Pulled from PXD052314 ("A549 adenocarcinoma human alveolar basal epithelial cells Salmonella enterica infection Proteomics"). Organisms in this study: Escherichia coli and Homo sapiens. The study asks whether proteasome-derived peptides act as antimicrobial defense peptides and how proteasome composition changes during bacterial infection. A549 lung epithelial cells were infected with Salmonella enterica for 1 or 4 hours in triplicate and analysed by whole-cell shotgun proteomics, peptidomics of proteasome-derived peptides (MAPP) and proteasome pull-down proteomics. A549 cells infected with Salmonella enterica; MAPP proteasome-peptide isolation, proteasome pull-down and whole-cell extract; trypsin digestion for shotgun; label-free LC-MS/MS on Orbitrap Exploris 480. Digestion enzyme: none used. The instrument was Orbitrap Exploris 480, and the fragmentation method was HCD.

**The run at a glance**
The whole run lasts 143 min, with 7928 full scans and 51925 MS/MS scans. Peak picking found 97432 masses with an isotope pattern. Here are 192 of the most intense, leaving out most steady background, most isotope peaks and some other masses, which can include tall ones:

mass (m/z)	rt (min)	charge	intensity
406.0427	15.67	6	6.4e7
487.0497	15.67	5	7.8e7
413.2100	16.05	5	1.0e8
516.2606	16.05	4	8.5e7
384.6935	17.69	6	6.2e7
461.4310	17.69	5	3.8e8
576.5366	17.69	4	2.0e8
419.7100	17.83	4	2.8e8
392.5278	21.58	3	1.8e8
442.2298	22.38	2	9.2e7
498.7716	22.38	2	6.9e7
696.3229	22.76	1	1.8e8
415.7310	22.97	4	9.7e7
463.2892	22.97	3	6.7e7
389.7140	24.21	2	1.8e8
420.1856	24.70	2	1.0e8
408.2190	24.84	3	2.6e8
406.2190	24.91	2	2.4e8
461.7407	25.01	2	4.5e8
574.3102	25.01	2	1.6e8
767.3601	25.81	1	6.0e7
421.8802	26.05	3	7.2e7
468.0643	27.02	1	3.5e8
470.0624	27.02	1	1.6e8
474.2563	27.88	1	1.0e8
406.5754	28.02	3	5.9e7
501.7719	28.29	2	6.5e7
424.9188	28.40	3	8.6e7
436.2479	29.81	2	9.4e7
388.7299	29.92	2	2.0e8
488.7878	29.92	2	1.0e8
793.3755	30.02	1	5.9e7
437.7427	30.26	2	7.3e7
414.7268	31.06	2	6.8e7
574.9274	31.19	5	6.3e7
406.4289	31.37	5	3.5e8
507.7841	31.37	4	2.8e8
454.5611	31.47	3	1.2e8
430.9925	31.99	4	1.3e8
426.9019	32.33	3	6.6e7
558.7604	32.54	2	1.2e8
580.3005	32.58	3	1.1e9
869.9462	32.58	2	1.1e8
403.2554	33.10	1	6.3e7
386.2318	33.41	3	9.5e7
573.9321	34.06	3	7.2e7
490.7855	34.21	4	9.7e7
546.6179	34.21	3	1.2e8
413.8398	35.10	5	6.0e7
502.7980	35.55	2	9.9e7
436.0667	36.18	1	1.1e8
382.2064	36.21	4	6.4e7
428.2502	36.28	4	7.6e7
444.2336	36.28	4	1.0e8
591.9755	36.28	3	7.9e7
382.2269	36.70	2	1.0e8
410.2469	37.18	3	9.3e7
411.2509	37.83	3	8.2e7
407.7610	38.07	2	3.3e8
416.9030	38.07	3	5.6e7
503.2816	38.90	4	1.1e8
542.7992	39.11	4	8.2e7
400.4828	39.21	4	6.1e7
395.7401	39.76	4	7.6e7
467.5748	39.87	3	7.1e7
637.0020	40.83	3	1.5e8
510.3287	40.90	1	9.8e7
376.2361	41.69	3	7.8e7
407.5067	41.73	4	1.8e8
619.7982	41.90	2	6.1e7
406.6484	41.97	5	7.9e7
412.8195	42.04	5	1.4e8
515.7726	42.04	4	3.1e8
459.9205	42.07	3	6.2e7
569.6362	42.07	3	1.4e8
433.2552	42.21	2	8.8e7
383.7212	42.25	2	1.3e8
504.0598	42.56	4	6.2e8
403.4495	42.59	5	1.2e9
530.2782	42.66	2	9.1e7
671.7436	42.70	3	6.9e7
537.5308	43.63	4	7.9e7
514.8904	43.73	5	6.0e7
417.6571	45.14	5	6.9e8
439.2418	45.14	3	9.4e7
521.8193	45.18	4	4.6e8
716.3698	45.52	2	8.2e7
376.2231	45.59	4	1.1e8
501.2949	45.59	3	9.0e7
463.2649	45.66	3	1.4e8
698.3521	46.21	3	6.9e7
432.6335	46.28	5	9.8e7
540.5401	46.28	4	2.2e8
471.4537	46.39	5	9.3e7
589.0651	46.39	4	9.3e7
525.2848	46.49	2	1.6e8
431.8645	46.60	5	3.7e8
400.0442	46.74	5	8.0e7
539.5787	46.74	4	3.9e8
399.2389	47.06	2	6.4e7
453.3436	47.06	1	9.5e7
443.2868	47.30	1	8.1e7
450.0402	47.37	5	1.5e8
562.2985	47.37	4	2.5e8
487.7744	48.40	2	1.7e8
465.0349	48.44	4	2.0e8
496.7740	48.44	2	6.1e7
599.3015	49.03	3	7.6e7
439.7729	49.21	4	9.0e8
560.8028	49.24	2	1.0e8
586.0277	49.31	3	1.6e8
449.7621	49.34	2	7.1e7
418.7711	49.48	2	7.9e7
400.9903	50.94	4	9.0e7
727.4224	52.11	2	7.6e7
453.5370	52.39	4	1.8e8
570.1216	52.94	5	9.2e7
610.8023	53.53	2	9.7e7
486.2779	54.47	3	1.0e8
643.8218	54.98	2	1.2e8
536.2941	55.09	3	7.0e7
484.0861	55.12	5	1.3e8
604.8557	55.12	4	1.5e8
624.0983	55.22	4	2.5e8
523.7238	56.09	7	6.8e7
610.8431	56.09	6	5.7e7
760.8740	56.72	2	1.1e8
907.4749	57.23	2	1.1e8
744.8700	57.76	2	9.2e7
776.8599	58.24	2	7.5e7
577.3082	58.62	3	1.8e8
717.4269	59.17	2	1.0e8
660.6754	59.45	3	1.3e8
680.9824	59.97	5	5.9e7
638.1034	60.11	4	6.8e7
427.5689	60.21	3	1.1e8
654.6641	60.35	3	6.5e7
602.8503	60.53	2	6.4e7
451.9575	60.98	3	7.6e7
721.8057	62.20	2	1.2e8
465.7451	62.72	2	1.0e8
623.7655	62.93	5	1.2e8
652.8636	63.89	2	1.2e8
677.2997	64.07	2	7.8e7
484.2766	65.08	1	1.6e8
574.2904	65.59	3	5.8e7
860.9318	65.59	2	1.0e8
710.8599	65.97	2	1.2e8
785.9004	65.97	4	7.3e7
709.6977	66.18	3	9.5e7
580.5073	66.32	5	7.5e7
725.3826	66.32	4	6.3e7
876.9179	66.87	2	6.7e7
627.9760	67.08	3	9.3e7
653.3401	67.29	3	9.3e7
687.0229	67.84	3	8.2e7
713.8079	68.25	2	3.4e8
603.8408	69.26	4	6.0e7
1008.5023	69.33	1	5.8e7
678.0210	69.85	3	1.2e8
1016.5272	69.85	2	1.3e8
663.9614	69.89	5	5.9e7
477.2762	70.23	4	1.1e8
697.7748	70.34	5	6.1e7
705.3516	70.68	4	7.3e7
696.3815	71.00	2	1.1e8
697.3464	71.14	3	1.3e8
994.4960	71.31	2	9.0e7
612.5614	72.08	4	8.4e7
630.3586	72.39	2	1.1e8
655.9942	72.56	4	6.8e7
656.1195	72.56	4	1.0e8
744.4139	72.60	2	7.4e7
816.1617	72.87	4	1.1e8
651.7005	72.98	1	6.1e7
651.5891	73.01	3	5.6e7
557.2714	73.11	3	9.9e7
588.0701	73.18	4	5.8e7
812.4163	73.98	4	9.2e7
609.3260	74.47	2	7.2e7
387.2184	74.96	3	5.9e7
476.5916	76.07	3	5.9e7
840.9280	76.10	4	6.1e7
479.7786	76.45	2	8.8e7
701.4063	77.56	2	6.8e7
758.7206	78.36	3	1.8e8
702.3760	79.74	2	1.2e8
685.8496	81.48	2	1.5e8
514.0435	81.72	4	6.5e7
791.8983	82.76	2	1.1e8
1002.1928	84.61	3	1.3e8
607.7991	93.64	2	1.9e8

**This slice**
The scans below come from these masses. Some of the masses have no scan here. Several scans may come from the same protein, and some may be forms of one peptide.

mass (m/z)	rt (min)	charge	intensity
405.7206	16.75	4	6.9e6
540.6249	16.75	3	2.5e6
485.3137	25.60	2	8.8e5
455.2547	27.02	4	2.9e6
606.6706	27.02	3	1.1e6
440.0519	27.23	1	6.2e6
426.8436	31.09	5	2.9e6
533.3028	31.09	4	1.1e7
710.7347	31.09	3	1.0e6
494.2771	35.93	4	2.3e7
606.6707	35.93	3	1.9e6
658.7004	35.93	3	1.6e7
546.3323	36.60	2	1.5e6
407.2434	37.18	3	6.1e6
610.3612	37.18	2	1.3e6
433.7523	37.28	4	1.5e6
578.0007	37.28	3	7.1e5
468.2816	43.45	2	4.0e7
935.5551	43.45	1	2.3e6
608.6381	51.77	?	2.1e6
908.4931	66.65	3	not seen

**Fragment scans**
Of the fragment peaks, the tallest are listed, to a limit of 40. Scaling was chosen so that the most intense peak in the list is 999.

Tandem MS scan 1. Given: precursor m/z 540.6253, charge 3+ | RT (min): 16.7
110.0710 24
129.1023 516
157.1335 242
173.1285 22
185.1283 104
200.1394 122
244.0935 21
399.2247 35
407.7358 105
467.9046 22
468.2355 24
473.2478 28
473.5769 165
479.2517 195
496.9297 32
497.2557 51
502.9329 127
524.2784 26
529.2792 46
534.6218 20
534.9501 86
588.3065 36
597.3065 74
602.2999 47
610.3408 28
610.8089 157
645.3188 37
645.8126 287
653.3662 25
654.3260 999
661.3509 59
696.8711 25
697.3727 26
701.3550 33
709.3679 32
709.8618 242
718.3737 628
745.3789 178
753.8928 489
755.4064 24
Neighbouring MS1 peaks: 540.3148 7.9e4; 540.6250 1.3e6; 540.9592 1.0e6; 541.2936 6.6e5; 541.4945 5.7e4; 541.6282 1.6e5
Annotation: 407.7358 -> y6++; 529.2792 -> y8++; 610.8089 -> y9++; 654.3260 -> y10++; 718.3737 -> y11++; 479.2517 -> y11+++; 753.8928 -> y12++; 502.9329 -> y12+++; 185.1283 -> b2; 244.0935 -> y2-NH3; 399.2247 -> y6-NH3++; 602.2999 -> y9-NH3++; 645.3188 -> y10-H2O++; 645.8126 -> y10-NH3++; 709.3679 -> y11-H2O++; 709.8618 -> y11-NH3++; 745.3789 -> y12-NH3++; 157.1335 -> a2; 534.6218 -> p-H2O+++; 534.9501 -> p-NH3+++; 200.1394 -> internal AK
Candidates, best first:
1. LAKSYNEQRIRQN [0.99]
From: Aldo-keto reductase family 1 member C1 (AKR1C1, Q04828) (or a close relative)

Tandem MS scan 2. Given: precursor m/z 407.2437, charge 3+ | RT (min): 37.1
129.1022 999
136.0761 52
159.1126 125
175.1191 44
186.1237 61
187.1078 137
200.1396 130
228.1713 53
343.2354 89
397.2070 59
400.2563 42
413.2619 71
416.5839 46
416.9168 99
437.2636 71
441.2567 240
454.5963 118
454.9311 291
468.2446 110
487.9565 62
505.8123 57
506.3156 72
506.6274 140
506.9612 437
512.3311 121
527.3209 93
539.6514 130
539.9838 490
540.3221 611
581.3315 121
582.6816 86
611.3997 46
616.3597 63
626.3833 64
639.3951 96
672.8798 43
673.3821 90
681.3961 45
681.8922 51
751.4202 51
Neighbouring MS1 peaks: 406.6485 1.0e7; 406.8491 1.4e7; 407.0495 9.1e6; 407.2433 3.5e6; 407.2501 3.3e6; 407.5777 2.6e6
Annotation: 397.2070 -> y3; 468.2446 -> y4; 581.3315 -> y5; 441.2567 -> b4; 540.3221 -> b5; 639.3951 -> b6; 413.2619 -> a4; 512.3311 -> a5; 611.3997 -> a6; 400.2563 -> internal LAKS; 136.0761 -> Imm-Y
Candidates, best first:
1. QRGVVVLAKSY [0.99]
From: Aldo-keto reductase family 1 member C1 (AKR1C1, Q04828) (or a close relative)

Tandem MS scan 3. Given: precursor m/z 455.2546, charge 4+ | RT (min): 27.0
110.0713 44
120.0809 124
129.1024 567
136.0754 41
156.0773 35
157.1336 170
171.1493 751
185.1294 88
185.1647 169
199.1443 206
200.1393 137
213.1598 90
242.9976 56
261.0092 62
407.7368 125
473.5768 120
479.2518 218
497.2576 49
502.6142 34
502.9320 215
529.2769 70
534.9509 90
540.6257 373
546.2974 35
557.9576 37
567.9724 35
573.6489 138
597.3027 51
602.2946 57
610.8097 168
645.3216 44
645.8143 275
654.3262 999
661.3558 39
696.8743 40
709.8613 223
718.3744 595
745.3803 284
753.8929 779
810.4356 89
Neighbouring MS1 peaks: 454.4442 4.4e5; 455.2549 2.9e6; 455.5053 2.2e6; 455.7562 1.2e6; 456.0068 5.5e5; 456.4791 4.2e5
Compared with scan 1, this peptide measures about 198.14 Da heavier. The peaks in common include scan 1's y6++, y8++, y9++, y10++, y11++, y11+++, y12++ and y12+++.
Annotation: 407.7368 -> y6++; 529.2769 -> y8++; 610.8097 -> y9++; 654.3262 -> y10++; 718.3744 -> y11++; 479.2518 -> y11+++; 753.8929 -> y12++; 502.9320 -> y12+++; 810.4356 -> y13++; 540.6257 -> y13+++; 573.6489 -> y14+++; 199.1443 -> b2; 602.2946 -> y9-NH3++; 645.3216 -> y10-H2O++; 645.8143 -> y10-NH3++; 709.8613 -> y11-NH3++; 745.3803 -> y12-NH3++; 171.1493 -> a2; 157.1336 -> internal LA-CO; 185.1294 -> internal LA; 185.1647 -> internal VL-CO; 200.1393 -> internal AK; 213.1598 -> internal VL; 136.0754 -> Imm-Y
Candidates, best first:
1. VVLAKSYNEQRIRQN [0.99]
From: Aldo-keto reductase family 1 member C1 (AKR1C1, Q04828) (or a close relative)

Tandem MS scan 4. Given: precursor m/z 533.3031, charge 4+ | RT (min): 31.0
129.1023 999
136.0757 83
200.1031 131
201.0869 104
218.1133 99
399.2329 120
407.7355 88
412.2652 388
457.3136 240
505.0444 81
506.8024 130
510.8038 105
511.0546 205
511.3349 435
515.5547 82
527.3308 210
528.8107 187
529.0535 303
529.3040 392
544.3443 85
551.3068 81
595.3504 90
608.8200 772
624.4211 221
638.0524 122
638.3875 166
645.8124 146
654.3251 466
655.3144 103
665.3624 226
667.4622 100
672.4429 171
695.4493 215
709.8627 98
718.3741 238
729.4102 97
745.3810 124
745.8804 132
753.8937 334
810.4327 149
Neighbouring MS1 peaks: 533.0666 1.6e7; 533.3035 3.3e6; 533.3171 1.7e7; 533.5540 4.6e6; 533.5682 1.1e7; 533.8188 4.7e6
Relative to scan 3, this peptide measures about 312.19 Da heavier. Recurring here: that scan's y6++, y10++, y11++, y12++ and y13++. Shifted by that mass: that scan's b2 to 511.3349 (b5 here).
Annotation: 407.7355 -> y6++; 654.3251 -> y10++; 718.3741 -> y11++; 753.8937 -> y12++; 810.4327 -> y13++; 412.2652 -> b4; 511.3349 -> b5; 624.4211 -> b6; 695.4493 -> b7; 645.8124 -> y10-NH3++; 709.8627 -> y11-NH3++; 745.3810 -> y12-NH3++; 528.8107 -> b10-NH3++; 667.4622 -> a7; 136.0757 -> Imm-Y; 745.8804 -> y12-NH3++ 13C
Candidates, best first:
1. RGVVVLAKSYNEQRIRQN [0.90]
From: Aldo-keto reductase family 1 member C1 (AKR1C1, Q04828) (or a close relative)

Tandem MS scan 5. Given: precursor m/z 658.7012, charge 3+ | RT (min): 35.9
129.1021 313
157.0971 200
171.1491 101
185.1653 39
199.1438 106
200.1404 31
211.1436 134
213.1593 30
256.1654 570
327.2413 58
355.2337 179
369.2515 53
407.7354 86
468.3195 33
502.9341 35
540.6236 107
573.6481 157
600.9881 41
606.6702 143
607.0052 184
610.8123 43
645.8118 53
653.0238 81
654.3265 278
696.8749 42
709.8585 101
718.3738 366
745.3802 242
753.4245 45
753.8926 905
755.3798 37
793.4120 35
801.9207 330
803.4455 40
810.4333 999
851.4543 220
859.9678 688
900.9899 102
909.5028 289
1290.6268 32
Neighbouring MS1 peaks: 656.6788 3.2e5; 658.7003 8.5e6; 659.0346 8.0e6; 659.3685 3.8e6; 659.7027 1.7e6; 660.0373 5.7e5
Against scan 3, the neutral mass is about 156.09 Da heavier. Shared peaks include that scan's y6++, y9++, y10++, y11++, y12++, y13++ and y14+++. Moved by the same mass: that scan's b2 to 355.2337 (b4 here).
Annotation: 407.7354 -> y6++; 610.8123 -> y9++; 654.3265 -> y10++; 718.3738 -> y11++; 753.8926 -> y12++; 810.4333 -> y13++; 859.9678 -> y14++; 573.6481 -> y14+++; 909.5028 -> y15++; 606.6702 -> y15+++; 157.0971 -> b2; 256.1654 -> b3; 355.2337 -> b4; 468.3195 -> b5; 1290.6268 -> y10-NH3; 645.8118 -> y10-NH3++; 709.8585 -> y11-NH3++; 745.3802 -> y12-NH3++; 801.9207 -> y13-NH3++; 851.4543 -> y14-NH3++; 900.9899 -> y15-NH3++; 129.1021 -> a2; 327.2413 -> a4; 653.0238 -> p-NH3+++; 171.1491 -> internal VV-CO; 185.1653 -> internal VL-CO; 199.1438 -> internal VV; 200.1404 -> internal AK; 213.1593 -> internal VL; 607.0052 -> y15+++ 13C
Candidates, best first:
1. GVVVLAKSYNEQRIRQN [0.99]
From: Aldo-keto reductase family 1 member C1 (AKR1C1, Q04828) (or a close relative)

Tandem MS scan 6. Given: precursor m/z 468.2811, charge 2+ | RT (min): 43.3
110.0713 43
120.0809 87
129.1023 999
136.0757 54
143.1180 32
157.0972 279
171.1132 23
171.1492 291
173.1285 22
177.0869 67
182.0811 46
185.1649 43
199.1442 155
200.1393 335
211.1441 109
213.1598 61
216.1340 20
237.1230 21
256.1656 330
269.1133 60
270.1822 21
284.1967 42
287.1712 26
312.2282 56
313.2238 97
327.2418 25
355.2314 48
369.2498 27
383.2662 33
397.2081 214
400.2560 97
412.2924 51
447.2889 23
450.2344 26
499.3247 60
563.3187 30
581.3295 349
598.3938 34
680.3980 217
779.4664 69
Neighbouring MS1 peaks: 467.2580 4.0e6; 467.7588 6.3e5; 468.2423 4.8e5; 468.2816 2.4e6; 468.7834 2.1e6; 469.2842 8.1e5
Relative to scan 2, this peptide measures about 284.16 Da lighter. Shared peaks include scan 2's y3 and y5. Shifted by that mass: that scan's b4 to 157.0972 (b2 here), b5 to 256.1656 (b3 here), b6 to 355.2314 (b4 here).
Annotation: 182.0811 -> y1; 269.1133 -> y2; 397.2081 -> y3; 581.3295 -> y5; 680.3980 -> y6; 779.4664 -> y7; 157.0972 -> b2; 256.1656 -> b3; 355.2314 -> b4; 450.2344 -> y4-H2O; 563.3187 -> y5-H2O; 129.1023 -> a2; 327.2418 -> a4; 171.1492 -> internal VV-CO; 185.1649 -> internal VL-CO; 199.1442 -> internal VV; 200.1393 -> internal AK; 213.1598 -> internal VL; 216.1340 -> internal KS; 284.1967 -> internal VLA; 287.1712 -> internal AKS; 312.2282 -> internal VVL; 313.2238 -> internal LAK; 383.2662 -> internal VVLA; 400.2560 -> internal LAKS; 412.2924 -> internal VLAK; 136.0757 -> Imm-Y
Candidates, best first:
1. GVVVLAKSY [0.99]
From: Aldo-keto reductase family 1 member C1 (AKR1C1, Q04828) (or a close relative)

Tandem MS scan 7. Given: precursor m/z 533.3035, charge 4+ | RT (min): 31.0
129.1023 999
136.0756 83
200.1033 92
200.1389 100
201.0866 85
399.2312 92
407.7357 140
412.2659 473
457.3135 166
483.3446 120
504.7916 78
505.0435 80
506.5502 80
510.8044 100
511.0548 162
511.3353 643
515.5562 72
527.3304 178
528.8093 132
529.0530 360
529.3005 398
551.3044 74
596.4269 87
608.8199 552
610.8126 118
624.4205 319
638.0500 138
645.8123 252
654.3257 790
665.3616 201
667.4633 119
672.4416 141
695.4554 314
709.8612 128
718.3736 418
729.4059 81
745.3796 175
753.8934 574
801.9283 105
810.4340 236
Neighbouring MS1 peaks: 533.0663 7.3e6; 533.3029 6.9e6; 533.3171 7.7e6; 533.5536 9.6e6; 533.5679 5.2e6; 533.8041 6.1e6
The same precursor as scan 4 and at about the same time. Recurring here: that scan's b5, b6, b7, y6++, y10++, y11++, y12++ and y13++.
Annotation: 407.7357 -> y6++; 610.8126 -> y9++; 654.3257 -> y10++; 718.3736 -> y11++; 753.8934 -> y12++; 810.4340 -> y13++; 412.2659 -> b4; 511.3353 -> b5; 624.4205 -> b6; 695.4554 -> b7; 645.8123 -> y10-NH3++; 709.8612 -> y11-NH3++; 745.3796 -> y12-NH3++; 801.9283 -> y13-NH3++; 596.4269 -> a6; 667.4633 -> a7; 200.1389 -> internal AK; 136.0756 -> Imm-Y
Candidates, best first:
1. RGVVVLAKSYNEQRIRQN [0.90]
From: Aldo-keto reductase family 1 member C1 (AKR1C1, Q04828) (or a close relative)

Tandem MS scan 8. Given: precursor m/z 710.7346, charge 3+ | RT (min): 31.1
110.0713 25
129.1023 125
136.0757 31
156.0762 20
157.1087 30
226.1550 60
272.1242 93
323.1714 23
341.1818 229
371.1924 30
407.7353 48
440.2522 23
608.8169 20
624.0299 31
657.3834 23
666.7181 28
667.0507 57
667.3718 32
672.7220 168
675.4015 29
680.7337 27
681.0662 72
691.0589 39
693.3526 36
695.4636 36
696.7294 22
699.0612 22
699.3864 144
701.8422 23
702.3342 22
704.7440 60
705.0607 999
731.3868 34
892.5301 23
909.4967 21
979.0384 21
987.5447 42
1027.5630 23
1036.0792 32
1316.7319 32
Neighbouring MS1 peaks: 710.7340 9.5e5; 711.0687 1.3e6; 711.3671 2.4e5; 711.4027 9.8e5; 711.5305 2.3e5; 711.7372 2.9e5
Compared with scan 1, the neutral mass is about 510.33 Da heavier. Shared peaks include scan 1's y6++. Moved by the same mass, divided by the ion's charge: that scan's b2 to 695.4636 (b7 here), y10++ to 909.4967 (y15++ here).
Annotation: 407.7353 -> y6++; 909.4967 -> y15++; 987.5447 -> y17++; 695.4636 -> b7; 1316.7319 -> b12; 979.0384 -> y17-NH3++; 705.0607 -> p-NH3+++; 136.0757 -> Imm-Y
Candidates, best first:
1. RGVVVLAKSYNEQRIRQN [0.60]
From: Aldo-keto reductase family 1 member C1 (AKR1C1, Q04828) (or a close relative), if the peptide is right

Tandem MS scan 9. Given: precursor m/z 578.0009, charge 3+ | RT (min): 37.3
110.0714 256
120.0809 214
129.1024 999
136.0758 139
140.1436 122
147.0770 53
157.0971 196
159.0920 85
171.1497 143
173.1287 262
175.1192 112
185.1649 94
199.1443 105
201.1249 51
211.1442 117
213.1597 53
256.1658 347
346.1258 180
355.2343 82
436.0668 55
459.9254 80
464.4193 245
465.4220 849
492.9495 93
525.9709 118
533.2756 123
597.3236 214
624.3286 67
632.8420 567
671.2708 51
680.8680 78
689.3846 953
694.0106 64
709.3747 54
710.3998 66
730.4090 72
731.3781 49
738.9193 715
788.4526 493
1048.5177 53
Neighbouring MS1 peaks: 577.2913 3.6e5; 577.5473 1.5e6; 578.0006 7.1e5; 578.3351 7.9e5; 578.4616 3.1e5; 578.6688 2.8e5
Against scan 5, the neutral mass is about 242.10 Da lighter. The peaks in common include that scan's b2, b3 and b4. Shifted by that mass, divided by the ion's charge: that scan's y10++ to 533.2756 (y8++ here), y11++ to 597.3236 (y9++ here), y12++ to 632.8420 (y10++ here), y13++ to 689.3846 (y11++ here), y14++ to 738.9193 (y12++ here).
Annotation: 175.1192 -> y1; 533.2756 -> y8++; 597.3236 -> y9++; 632.8420 -> y10++; 689.3846 -> y11++; 738.9193 -> y12++; 492.9495 -> y12+++; 788.4526 -> y13++; 525.9709 -> y13+++; 157.0971 -> b2; 256.1658 -> b3; 355.2343 -> b4; 1048.5177 -> y8-NH3; 624.3286 -> y10-NH3++; 680.8680 -> y11-NH3++; 730.4090 -> y12-NH3++; 129.1024 -> a2; 171.1497 -> internal VV-CO; 185.1649 -> internal VL-CO; 199.1443 -> internal VV; 213.1597 -> internal VL; 136.0758 -> Imm-Y
Candidates, best first:
1. GVVVLAKSYNEQRIR [0.99]
From: Aldo-keto reductase family 1 member C1 (AKR1C1, Q04828) (or a close relative)

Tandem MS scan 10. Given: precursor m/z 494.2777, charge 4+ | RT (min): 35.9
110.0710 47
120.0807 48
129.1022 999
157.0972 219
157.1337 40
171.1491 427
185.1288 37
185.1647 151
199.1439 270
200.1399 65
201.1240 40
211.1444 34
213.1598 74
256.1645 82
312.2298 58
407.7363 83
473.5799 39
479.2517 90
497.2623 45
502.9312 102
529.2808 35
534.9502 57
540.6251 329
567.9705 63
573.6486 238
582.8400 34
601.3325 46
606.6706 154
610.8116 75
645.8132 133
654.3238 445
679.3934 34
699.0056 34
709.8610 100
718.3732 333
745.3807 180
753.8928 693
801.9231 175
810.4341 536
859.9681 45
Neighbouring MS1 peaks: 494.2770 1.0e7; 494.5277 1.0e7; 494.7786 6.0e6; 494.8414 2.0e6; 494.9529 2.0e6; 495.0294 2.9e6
The same neutral mass as scan 5, in a different charge state and at about the same time. Shared peaks include that scan's y9++, y10++, y11++, y12++, y13++, y14++, y14+++ and y15+++.
Annotation: 407.7363 -> y6++; 529.2808 -> y8++; 610.8116 -> y9++; 654.3238 -> y10++; 718.3732 -> y11++; 479.2517 -> y11+++; 753.8928 -> y12++; 502.9312 -> y12+++; 810.4341 -> y13++; 540.6251 -> y13+++; 859.9681 -> y14++; 573.6486 -> y14+++; 606.6706 -> y15+++; 157.0972 -> b2; 256.1645 -> b3; 645.8132 -> y10-NH3++; 709.8610 -> y11-NH3++; 745.3807 -> y12-NH3++; 801.9231 -> y13-NH3++; 129.1022 -> a2; 157.1337 -> internal LA-CO; 171.1491 -> internal VV-CO; 185.1288 -> internal LA; 185.1647 -> internal VL-CO; 199.1439 -> internal VV; 200.1399 -> internal AK; 213.1598 -> internal VL; 312.2298 -> internal VVL
Candidates, best first:
1. GVVVLAKSYNEQRIRQN [0.99]
From: Aldo-keto reductase family 1 member C1 (AKR1C1, Q04828) (or a close relative)

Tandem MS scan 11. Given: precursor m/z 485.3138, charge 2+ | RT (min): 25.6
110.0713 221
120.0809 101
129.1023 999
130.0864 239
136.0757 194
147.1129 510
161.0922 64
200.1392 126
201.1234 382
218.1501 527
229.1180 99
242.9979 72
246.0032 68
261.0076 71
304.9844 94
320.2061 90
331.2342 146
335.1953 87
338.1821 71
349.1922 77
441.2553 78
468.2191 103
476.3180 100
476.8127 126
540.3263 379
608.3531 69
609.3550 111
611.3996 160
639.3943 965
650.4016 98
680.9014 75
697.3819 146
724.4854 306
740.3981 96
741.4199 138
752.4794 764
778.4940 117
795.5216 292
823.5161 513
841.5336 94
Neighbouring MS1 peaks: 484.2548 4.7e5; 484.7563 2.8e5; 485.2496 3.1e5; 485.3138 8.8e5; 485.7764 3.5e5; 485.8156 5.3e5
Against scan 2, the neutral mass is about 250.10 Da lighter. Shared peaks include that scan's b4, b5 and b6. Moved by the same mass: scan 2's y3 to 147.1129 (y1 here), y4 to 218.1501 (y2 here), y5 to 331.2342 (y3 here).
Annotation: 147.1129 -> y1; 218.1501 -> y2; 331.2342 -> y3; 441.2553 -> b4; 540.3263 -> b5; 639.3943 -> b6; 752.4794 -> b7; 823.5161 -> b8; 129.1023 -> y1-H2O; 130.0864 -> y1-NH3; 200.1392 -> y2-H2O; 201.1234 -> y2-NH3; 611.3996 -> a6; 724.4854 -> a7; 795.5216 -> a8
Candidates, best first:
1. QRGVVVLAK [0.99]
From: Aldo-keto reductase family 1 member C1 (AKR1C1, Q04828) (or a close relative)

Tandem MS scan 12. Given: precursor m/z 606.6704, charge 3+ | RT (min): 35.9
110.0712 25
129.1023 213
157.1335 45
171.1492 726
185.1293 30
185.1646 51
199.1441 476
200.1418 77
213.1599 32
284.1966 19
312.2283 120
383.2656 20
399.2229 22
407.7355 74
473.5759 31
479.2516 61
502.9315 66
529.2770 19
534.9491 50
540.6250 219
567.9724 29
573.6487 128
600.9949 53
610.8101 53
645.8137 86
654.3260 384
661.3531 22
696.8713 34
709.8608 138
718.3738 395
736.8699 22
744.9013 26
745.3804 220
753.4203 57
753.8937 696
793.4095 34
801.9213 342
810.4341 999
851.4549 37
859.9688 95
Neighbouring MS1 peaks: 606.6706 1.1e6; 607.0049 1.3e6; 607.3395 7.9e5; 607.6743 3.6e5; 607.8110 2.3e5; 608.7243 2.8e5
The same neutral mass as scan 3, in a different charge state, but 9 min later. Shared peaks include scan 3's y9++, y10++, y11++, y12++, y12+++, y13++, y13+++ and y14+++.
Annotation: 407.7355 -> y6++; 529.2770 -> y8++; 610.8101 -> y9++; 654.3260 -> y10++; 718.3738 -> y11++; 753.8937 -> y12++; 502.9315 -> y12+++; 810.4341 -> y13++; 540.6250 -> y13+++; 859.9688 -> y14++; 573.6487 -> y14+++; 199.1441 -> b2; 312.2283 -> b3; 383.2656 -> b4; 399.2229 -> y6-NH3++; 645.8137 -> y10-NH3++; 709.8608 -> y11-NH3++; 745.3804 -> y12-NH3++; 801.9213 -> y13-NH3++; 851.4549 -> y14-NH3++; 171.1492 -> a2; 600.9949 -> p-NH3+++; 157.1335 -> internal LA-CO; 185.1293 -> internal LA; 185.1646 -> internal VL-CO; 213.1599 -> internal VL; 284.1966 -> internal VLA
Candidates, best first:
1. VVLAKSYNEQRIRQN [0.99]
From: Aldo-keto reductase family 1 member C1 (AKR1C1, Q04828) (or a close relative)

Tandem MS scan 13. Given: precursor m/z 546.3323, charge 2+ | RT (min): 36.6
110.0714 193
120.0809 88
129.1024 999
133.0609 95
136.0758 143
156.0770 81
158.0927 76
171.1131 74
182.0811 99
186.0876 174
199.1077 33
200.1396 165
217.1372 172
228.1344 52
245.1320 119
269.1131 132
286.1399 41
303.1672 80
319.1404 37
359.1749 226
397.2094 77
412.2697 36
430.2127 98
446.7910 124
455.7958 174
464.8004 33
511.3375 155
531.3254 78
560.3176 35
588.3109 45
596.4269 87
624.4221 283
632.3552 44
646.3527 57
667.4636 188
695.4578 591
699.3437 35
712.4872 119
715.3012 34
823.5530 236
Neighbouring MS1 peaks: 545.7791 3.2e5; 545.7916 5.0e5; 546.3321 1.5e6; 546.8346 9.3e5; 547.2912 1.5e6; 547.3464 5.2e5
Compared with scan 2, this peptide measures about 128.06 Da lighter. Recurring here: scan 2's y3. Shifted by that mass: scan 2's b5 to 412.2697 (b4 here), b6 to 511.3375 (b5 here).
Annotation: 182.0811 -> y1; 269.1131 -> y2; 397.2094 -> y3; 412.2697 -> b4; 511.3375 -> b5; 624.4221 -> b6; 695.4578 -> b7; 823.5530 -> b8; 455.7958 -> b9++; 446.7910 -> b9-H2O++; 596.4269 -> a6; 667.4636 -> a7; 136.0758 -> Imm-Y
Candidates, best first:
1. RGVVVLAKSY [0.99]
From: Aldo-keto reductase family 1 member C1 (AKR1C1, Q04828) (or a close relative)

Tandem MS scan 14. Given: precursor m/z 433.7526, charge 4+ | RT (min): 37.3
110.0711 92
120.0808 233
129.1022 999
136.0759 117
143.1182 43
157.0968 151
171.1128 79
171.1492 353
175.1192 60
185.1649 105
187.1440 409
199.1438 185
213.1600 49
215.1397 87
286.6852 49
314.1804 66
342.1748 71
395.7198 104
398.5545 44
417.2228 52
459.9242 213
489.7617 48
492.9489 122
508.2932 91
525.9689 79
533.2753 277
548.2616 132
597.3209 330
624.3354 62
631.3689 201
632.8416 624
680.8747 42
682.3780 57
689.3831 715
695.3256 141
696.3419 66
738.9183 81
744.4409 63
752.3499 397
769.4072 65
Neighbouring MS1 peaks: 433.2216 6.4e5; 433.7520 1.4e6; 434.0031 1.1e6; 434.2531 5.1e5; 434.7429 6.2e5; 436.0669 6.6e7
Same neutral mass as scan 9, in a different charge state and at about the same time. The peaks in common include scan 9's y1, y8++, y9++, y10++, y11++, y12++, y12+++ and y13+++.
Annotation: 175.1192 -> y1; 286.6852 -> y4++; 489.7617 -> y7++; 533.2753 -> y8++; 597.3209 -> y9++; 398.5545 -> y9+++; 632.8416 -> y10++; 689.3831 -> y11++; 459.9242 -> y11+++; 738.9183 -> y12++; 492.9489 -> y12+++; 525.9689 -> y13+++; 157.0968 -> b2; 680.8747 -> y11-NH3++; 129.1022 -> a2; 171.1492 -> internal VV-CO; 185.1649 -> internal VL-CO; 199.1438 -> internal VV; 213.1600 -> internal VL; 136.0759 -> Imm-Y
Candidates, best first:
1. GVVVLAKSYNEQRIR [0.99]
From: Aldo-keto reductase family 1 member C1 (AKR1C1, Q04828) (or a close relative)

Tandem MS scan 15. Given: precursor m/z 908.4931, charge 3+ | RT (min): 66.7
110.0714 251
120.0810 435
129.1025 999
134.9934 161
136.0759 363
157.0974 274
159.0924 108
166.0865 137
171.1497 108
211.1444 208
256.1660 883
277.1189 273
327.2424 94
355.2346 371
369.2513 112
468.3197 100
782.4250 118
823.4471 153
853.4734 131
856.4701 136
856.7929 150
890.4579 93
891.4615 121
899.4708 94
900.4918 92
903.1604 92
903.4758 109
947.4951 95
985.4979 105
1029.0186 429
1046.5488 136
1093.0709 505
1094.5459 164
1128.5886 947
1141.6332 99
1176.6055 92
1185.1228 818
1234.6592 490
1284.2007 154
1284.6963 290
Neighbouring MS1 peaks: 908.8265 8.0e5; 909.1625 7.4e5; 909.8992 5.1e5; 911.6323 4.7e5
Relative to scan 5, the neutral mass is about 749.38 Da heavier. Shared peaks include that scan's b2, b3, b4 and b5. Shifted by that mass, divided by the ion's charge: that scan's y6++ to 782.4250 (y12++ here), y9++ to 985.4979 (y15++ here), y10++ to 1029.0186 (y16++ here), y11++ to 1093.0709 (y17++ here), y12++ to 1128.5886 (y18++ here).
Annotation: 166.0865 -> y1; 782.4250 -> y12++; 985.4979 -> y15++; 1029.0186 -> y16++; 1093.0709 -> y17++; 1128.5886 -> y18++; 1185.1228 -> y19++; 1234.6592 -> y20++; 823.4471 -> y20+++; 1284.2007 -> y21++; 856.4701 -> y21+++; 157.0974 -> b2; 256.1660 -> b3; 355.2346 -> b4; 468.3197 -> b5; 1141.6332 -> b20++; 277.1189 -> y2-H2O; 1176.6055 -> y19-NH3++; 129.1025 -> a2; 327.2424 -> a4; 120.0810 -> Imm-F; 136.0759 -> Imm-Y; 1284.6963 -> y21++ 13C
Candidates, best first:
1. GVVVLAKSYNEQRIRQNVQVFEF [0.90]
From: Aldo-keto reductase family 1 member C1 (AKR1C1, Q04828) (or a close relative)

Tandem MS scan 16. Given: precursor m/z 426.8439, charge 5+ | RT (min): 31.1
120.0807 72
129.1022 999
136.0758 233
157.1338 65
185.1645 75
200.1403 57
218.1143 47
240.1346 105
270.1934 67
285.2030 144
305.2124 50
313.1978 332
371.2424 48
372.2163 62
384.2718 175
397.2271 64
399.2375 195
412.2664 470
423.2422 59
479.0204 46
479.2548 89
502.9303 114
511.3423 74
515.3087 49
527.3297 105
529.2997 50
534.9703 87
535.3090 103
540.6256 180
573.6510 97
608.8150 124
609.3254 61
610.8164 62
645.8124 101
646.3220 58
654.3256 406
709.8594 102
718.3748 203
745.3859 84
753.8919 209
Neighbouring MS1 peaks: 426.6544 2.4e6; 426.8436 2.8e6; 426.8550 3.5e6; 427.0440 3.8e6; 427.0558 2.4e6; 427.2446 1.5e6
Same neutral mass as scan 4, in a different charge state and at about the same time. The peaks in common include scan 4's b4, y10++, y11++ and y12++.
Annotation: 610.8164 -> y9++; 654.3256 -> y10++; 718.3748 -> y11++; 479.2548 -> y11+++; 753.8919 -> y12++; 502.9303 -> y12+++; 540.6256 -> y13+++; 573.6510 -> y14+++; 313.1978 -> b3; 412.2664 -> b4; 645.8124 -> y10-NH3++; 709.8594 -> y11-NH3++; 745.3859 -> y12-NH3++; 285.2030 -> a3; 384.2718 -> a4; 423.2422 -> p-H2O^5; 200.1403 -> internal AK; 270.1934 -> internal RI; 136.0758 -> Imm-Y
Candidates, best first:
1. RGVVVLAKSYNEQRIRQN [0.90]
From: Aldo-keto reductase family 1 member C1 (AKR1C1, Q04828) (or a close relative)

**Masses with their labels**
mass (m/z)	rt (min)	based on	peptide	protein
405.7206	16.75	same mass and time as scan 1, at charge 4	LAKSYNEQRIRQN	AKR1C1 (or a close relative)
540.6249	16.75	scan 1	LAKSYNEQRIRQN	AKR1C1 (or a close relative)
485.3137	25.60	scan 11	QRGVVVLAK	AKR1C1 (or a close relative)
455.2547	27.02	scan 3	VVLAKSYNEQRIRQN	AKR1C1 (or a close relative)
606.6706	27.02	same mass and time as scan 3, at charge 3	VVLAKSYNEQRIRQN	AKR1C1 (or a close relative)
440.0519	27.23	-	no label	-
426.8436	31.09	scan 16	RGVVVLAKSYNEQRIRQN	AKR1C1 (or a close relative)
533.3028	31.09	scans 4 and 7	RGVVVLAKSYNEQRIRQN	AKR1C1 (or a close relative)
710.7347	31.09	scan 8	RGVVVLAKSYNEQRIRQN (uncertain)	AKR1C1 (or a close relative), if the peptide is right
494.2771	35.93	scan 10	GVVVLAKSYNEQRIRQN	AKR1C1 (or a close relative)
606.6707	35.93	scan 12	VVLAKSYNEQRIRQN	AKR1C1 (or a close relative)
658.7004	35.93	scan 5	GVVVLAKSYNEQRIRQN	AKR1C1 (or a close relative)
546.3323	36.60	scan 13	RGVVVLAKSY	AKR1C1 (or a close relative)
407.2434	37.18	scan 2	QRGVVVLAKSY	AKR1C1 (or a close relative)
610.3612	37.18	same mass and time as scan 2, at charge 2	QRGVVVLAKSY	AKR1C1 (or a close relative)
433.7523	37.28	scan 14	GVVVLAKSYNEQRIR	AKR1C1 (or a close relative)
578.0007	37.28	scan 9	GVVVLAKSYNEQRIR	AKR1C1 (or a close relative)
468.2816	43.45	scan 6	GVVVLAKSY	AKR1C1 (or a close relative)
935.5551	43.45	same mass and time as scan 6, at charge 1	GVVVLAKSY	AKR1C1 (or a close relative)
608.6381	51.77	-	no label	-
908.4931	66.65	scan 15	GVVVLAKSYNEQRIRQNVQVFEF	AKR1C1 (or a close relative)

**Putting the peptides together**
- Scans 1, 2, 3, 4, 5, 6, 7, 9, 10, 11, 12, 13, 14, 15 and 16: 10 peptides of Aldo-keto reductase family 1 member C1 (AKR1C1, Q04828). These scans cover residues 262-286 of its 323 residues. Each could also come from a close relative. Scan 8 may belong here too.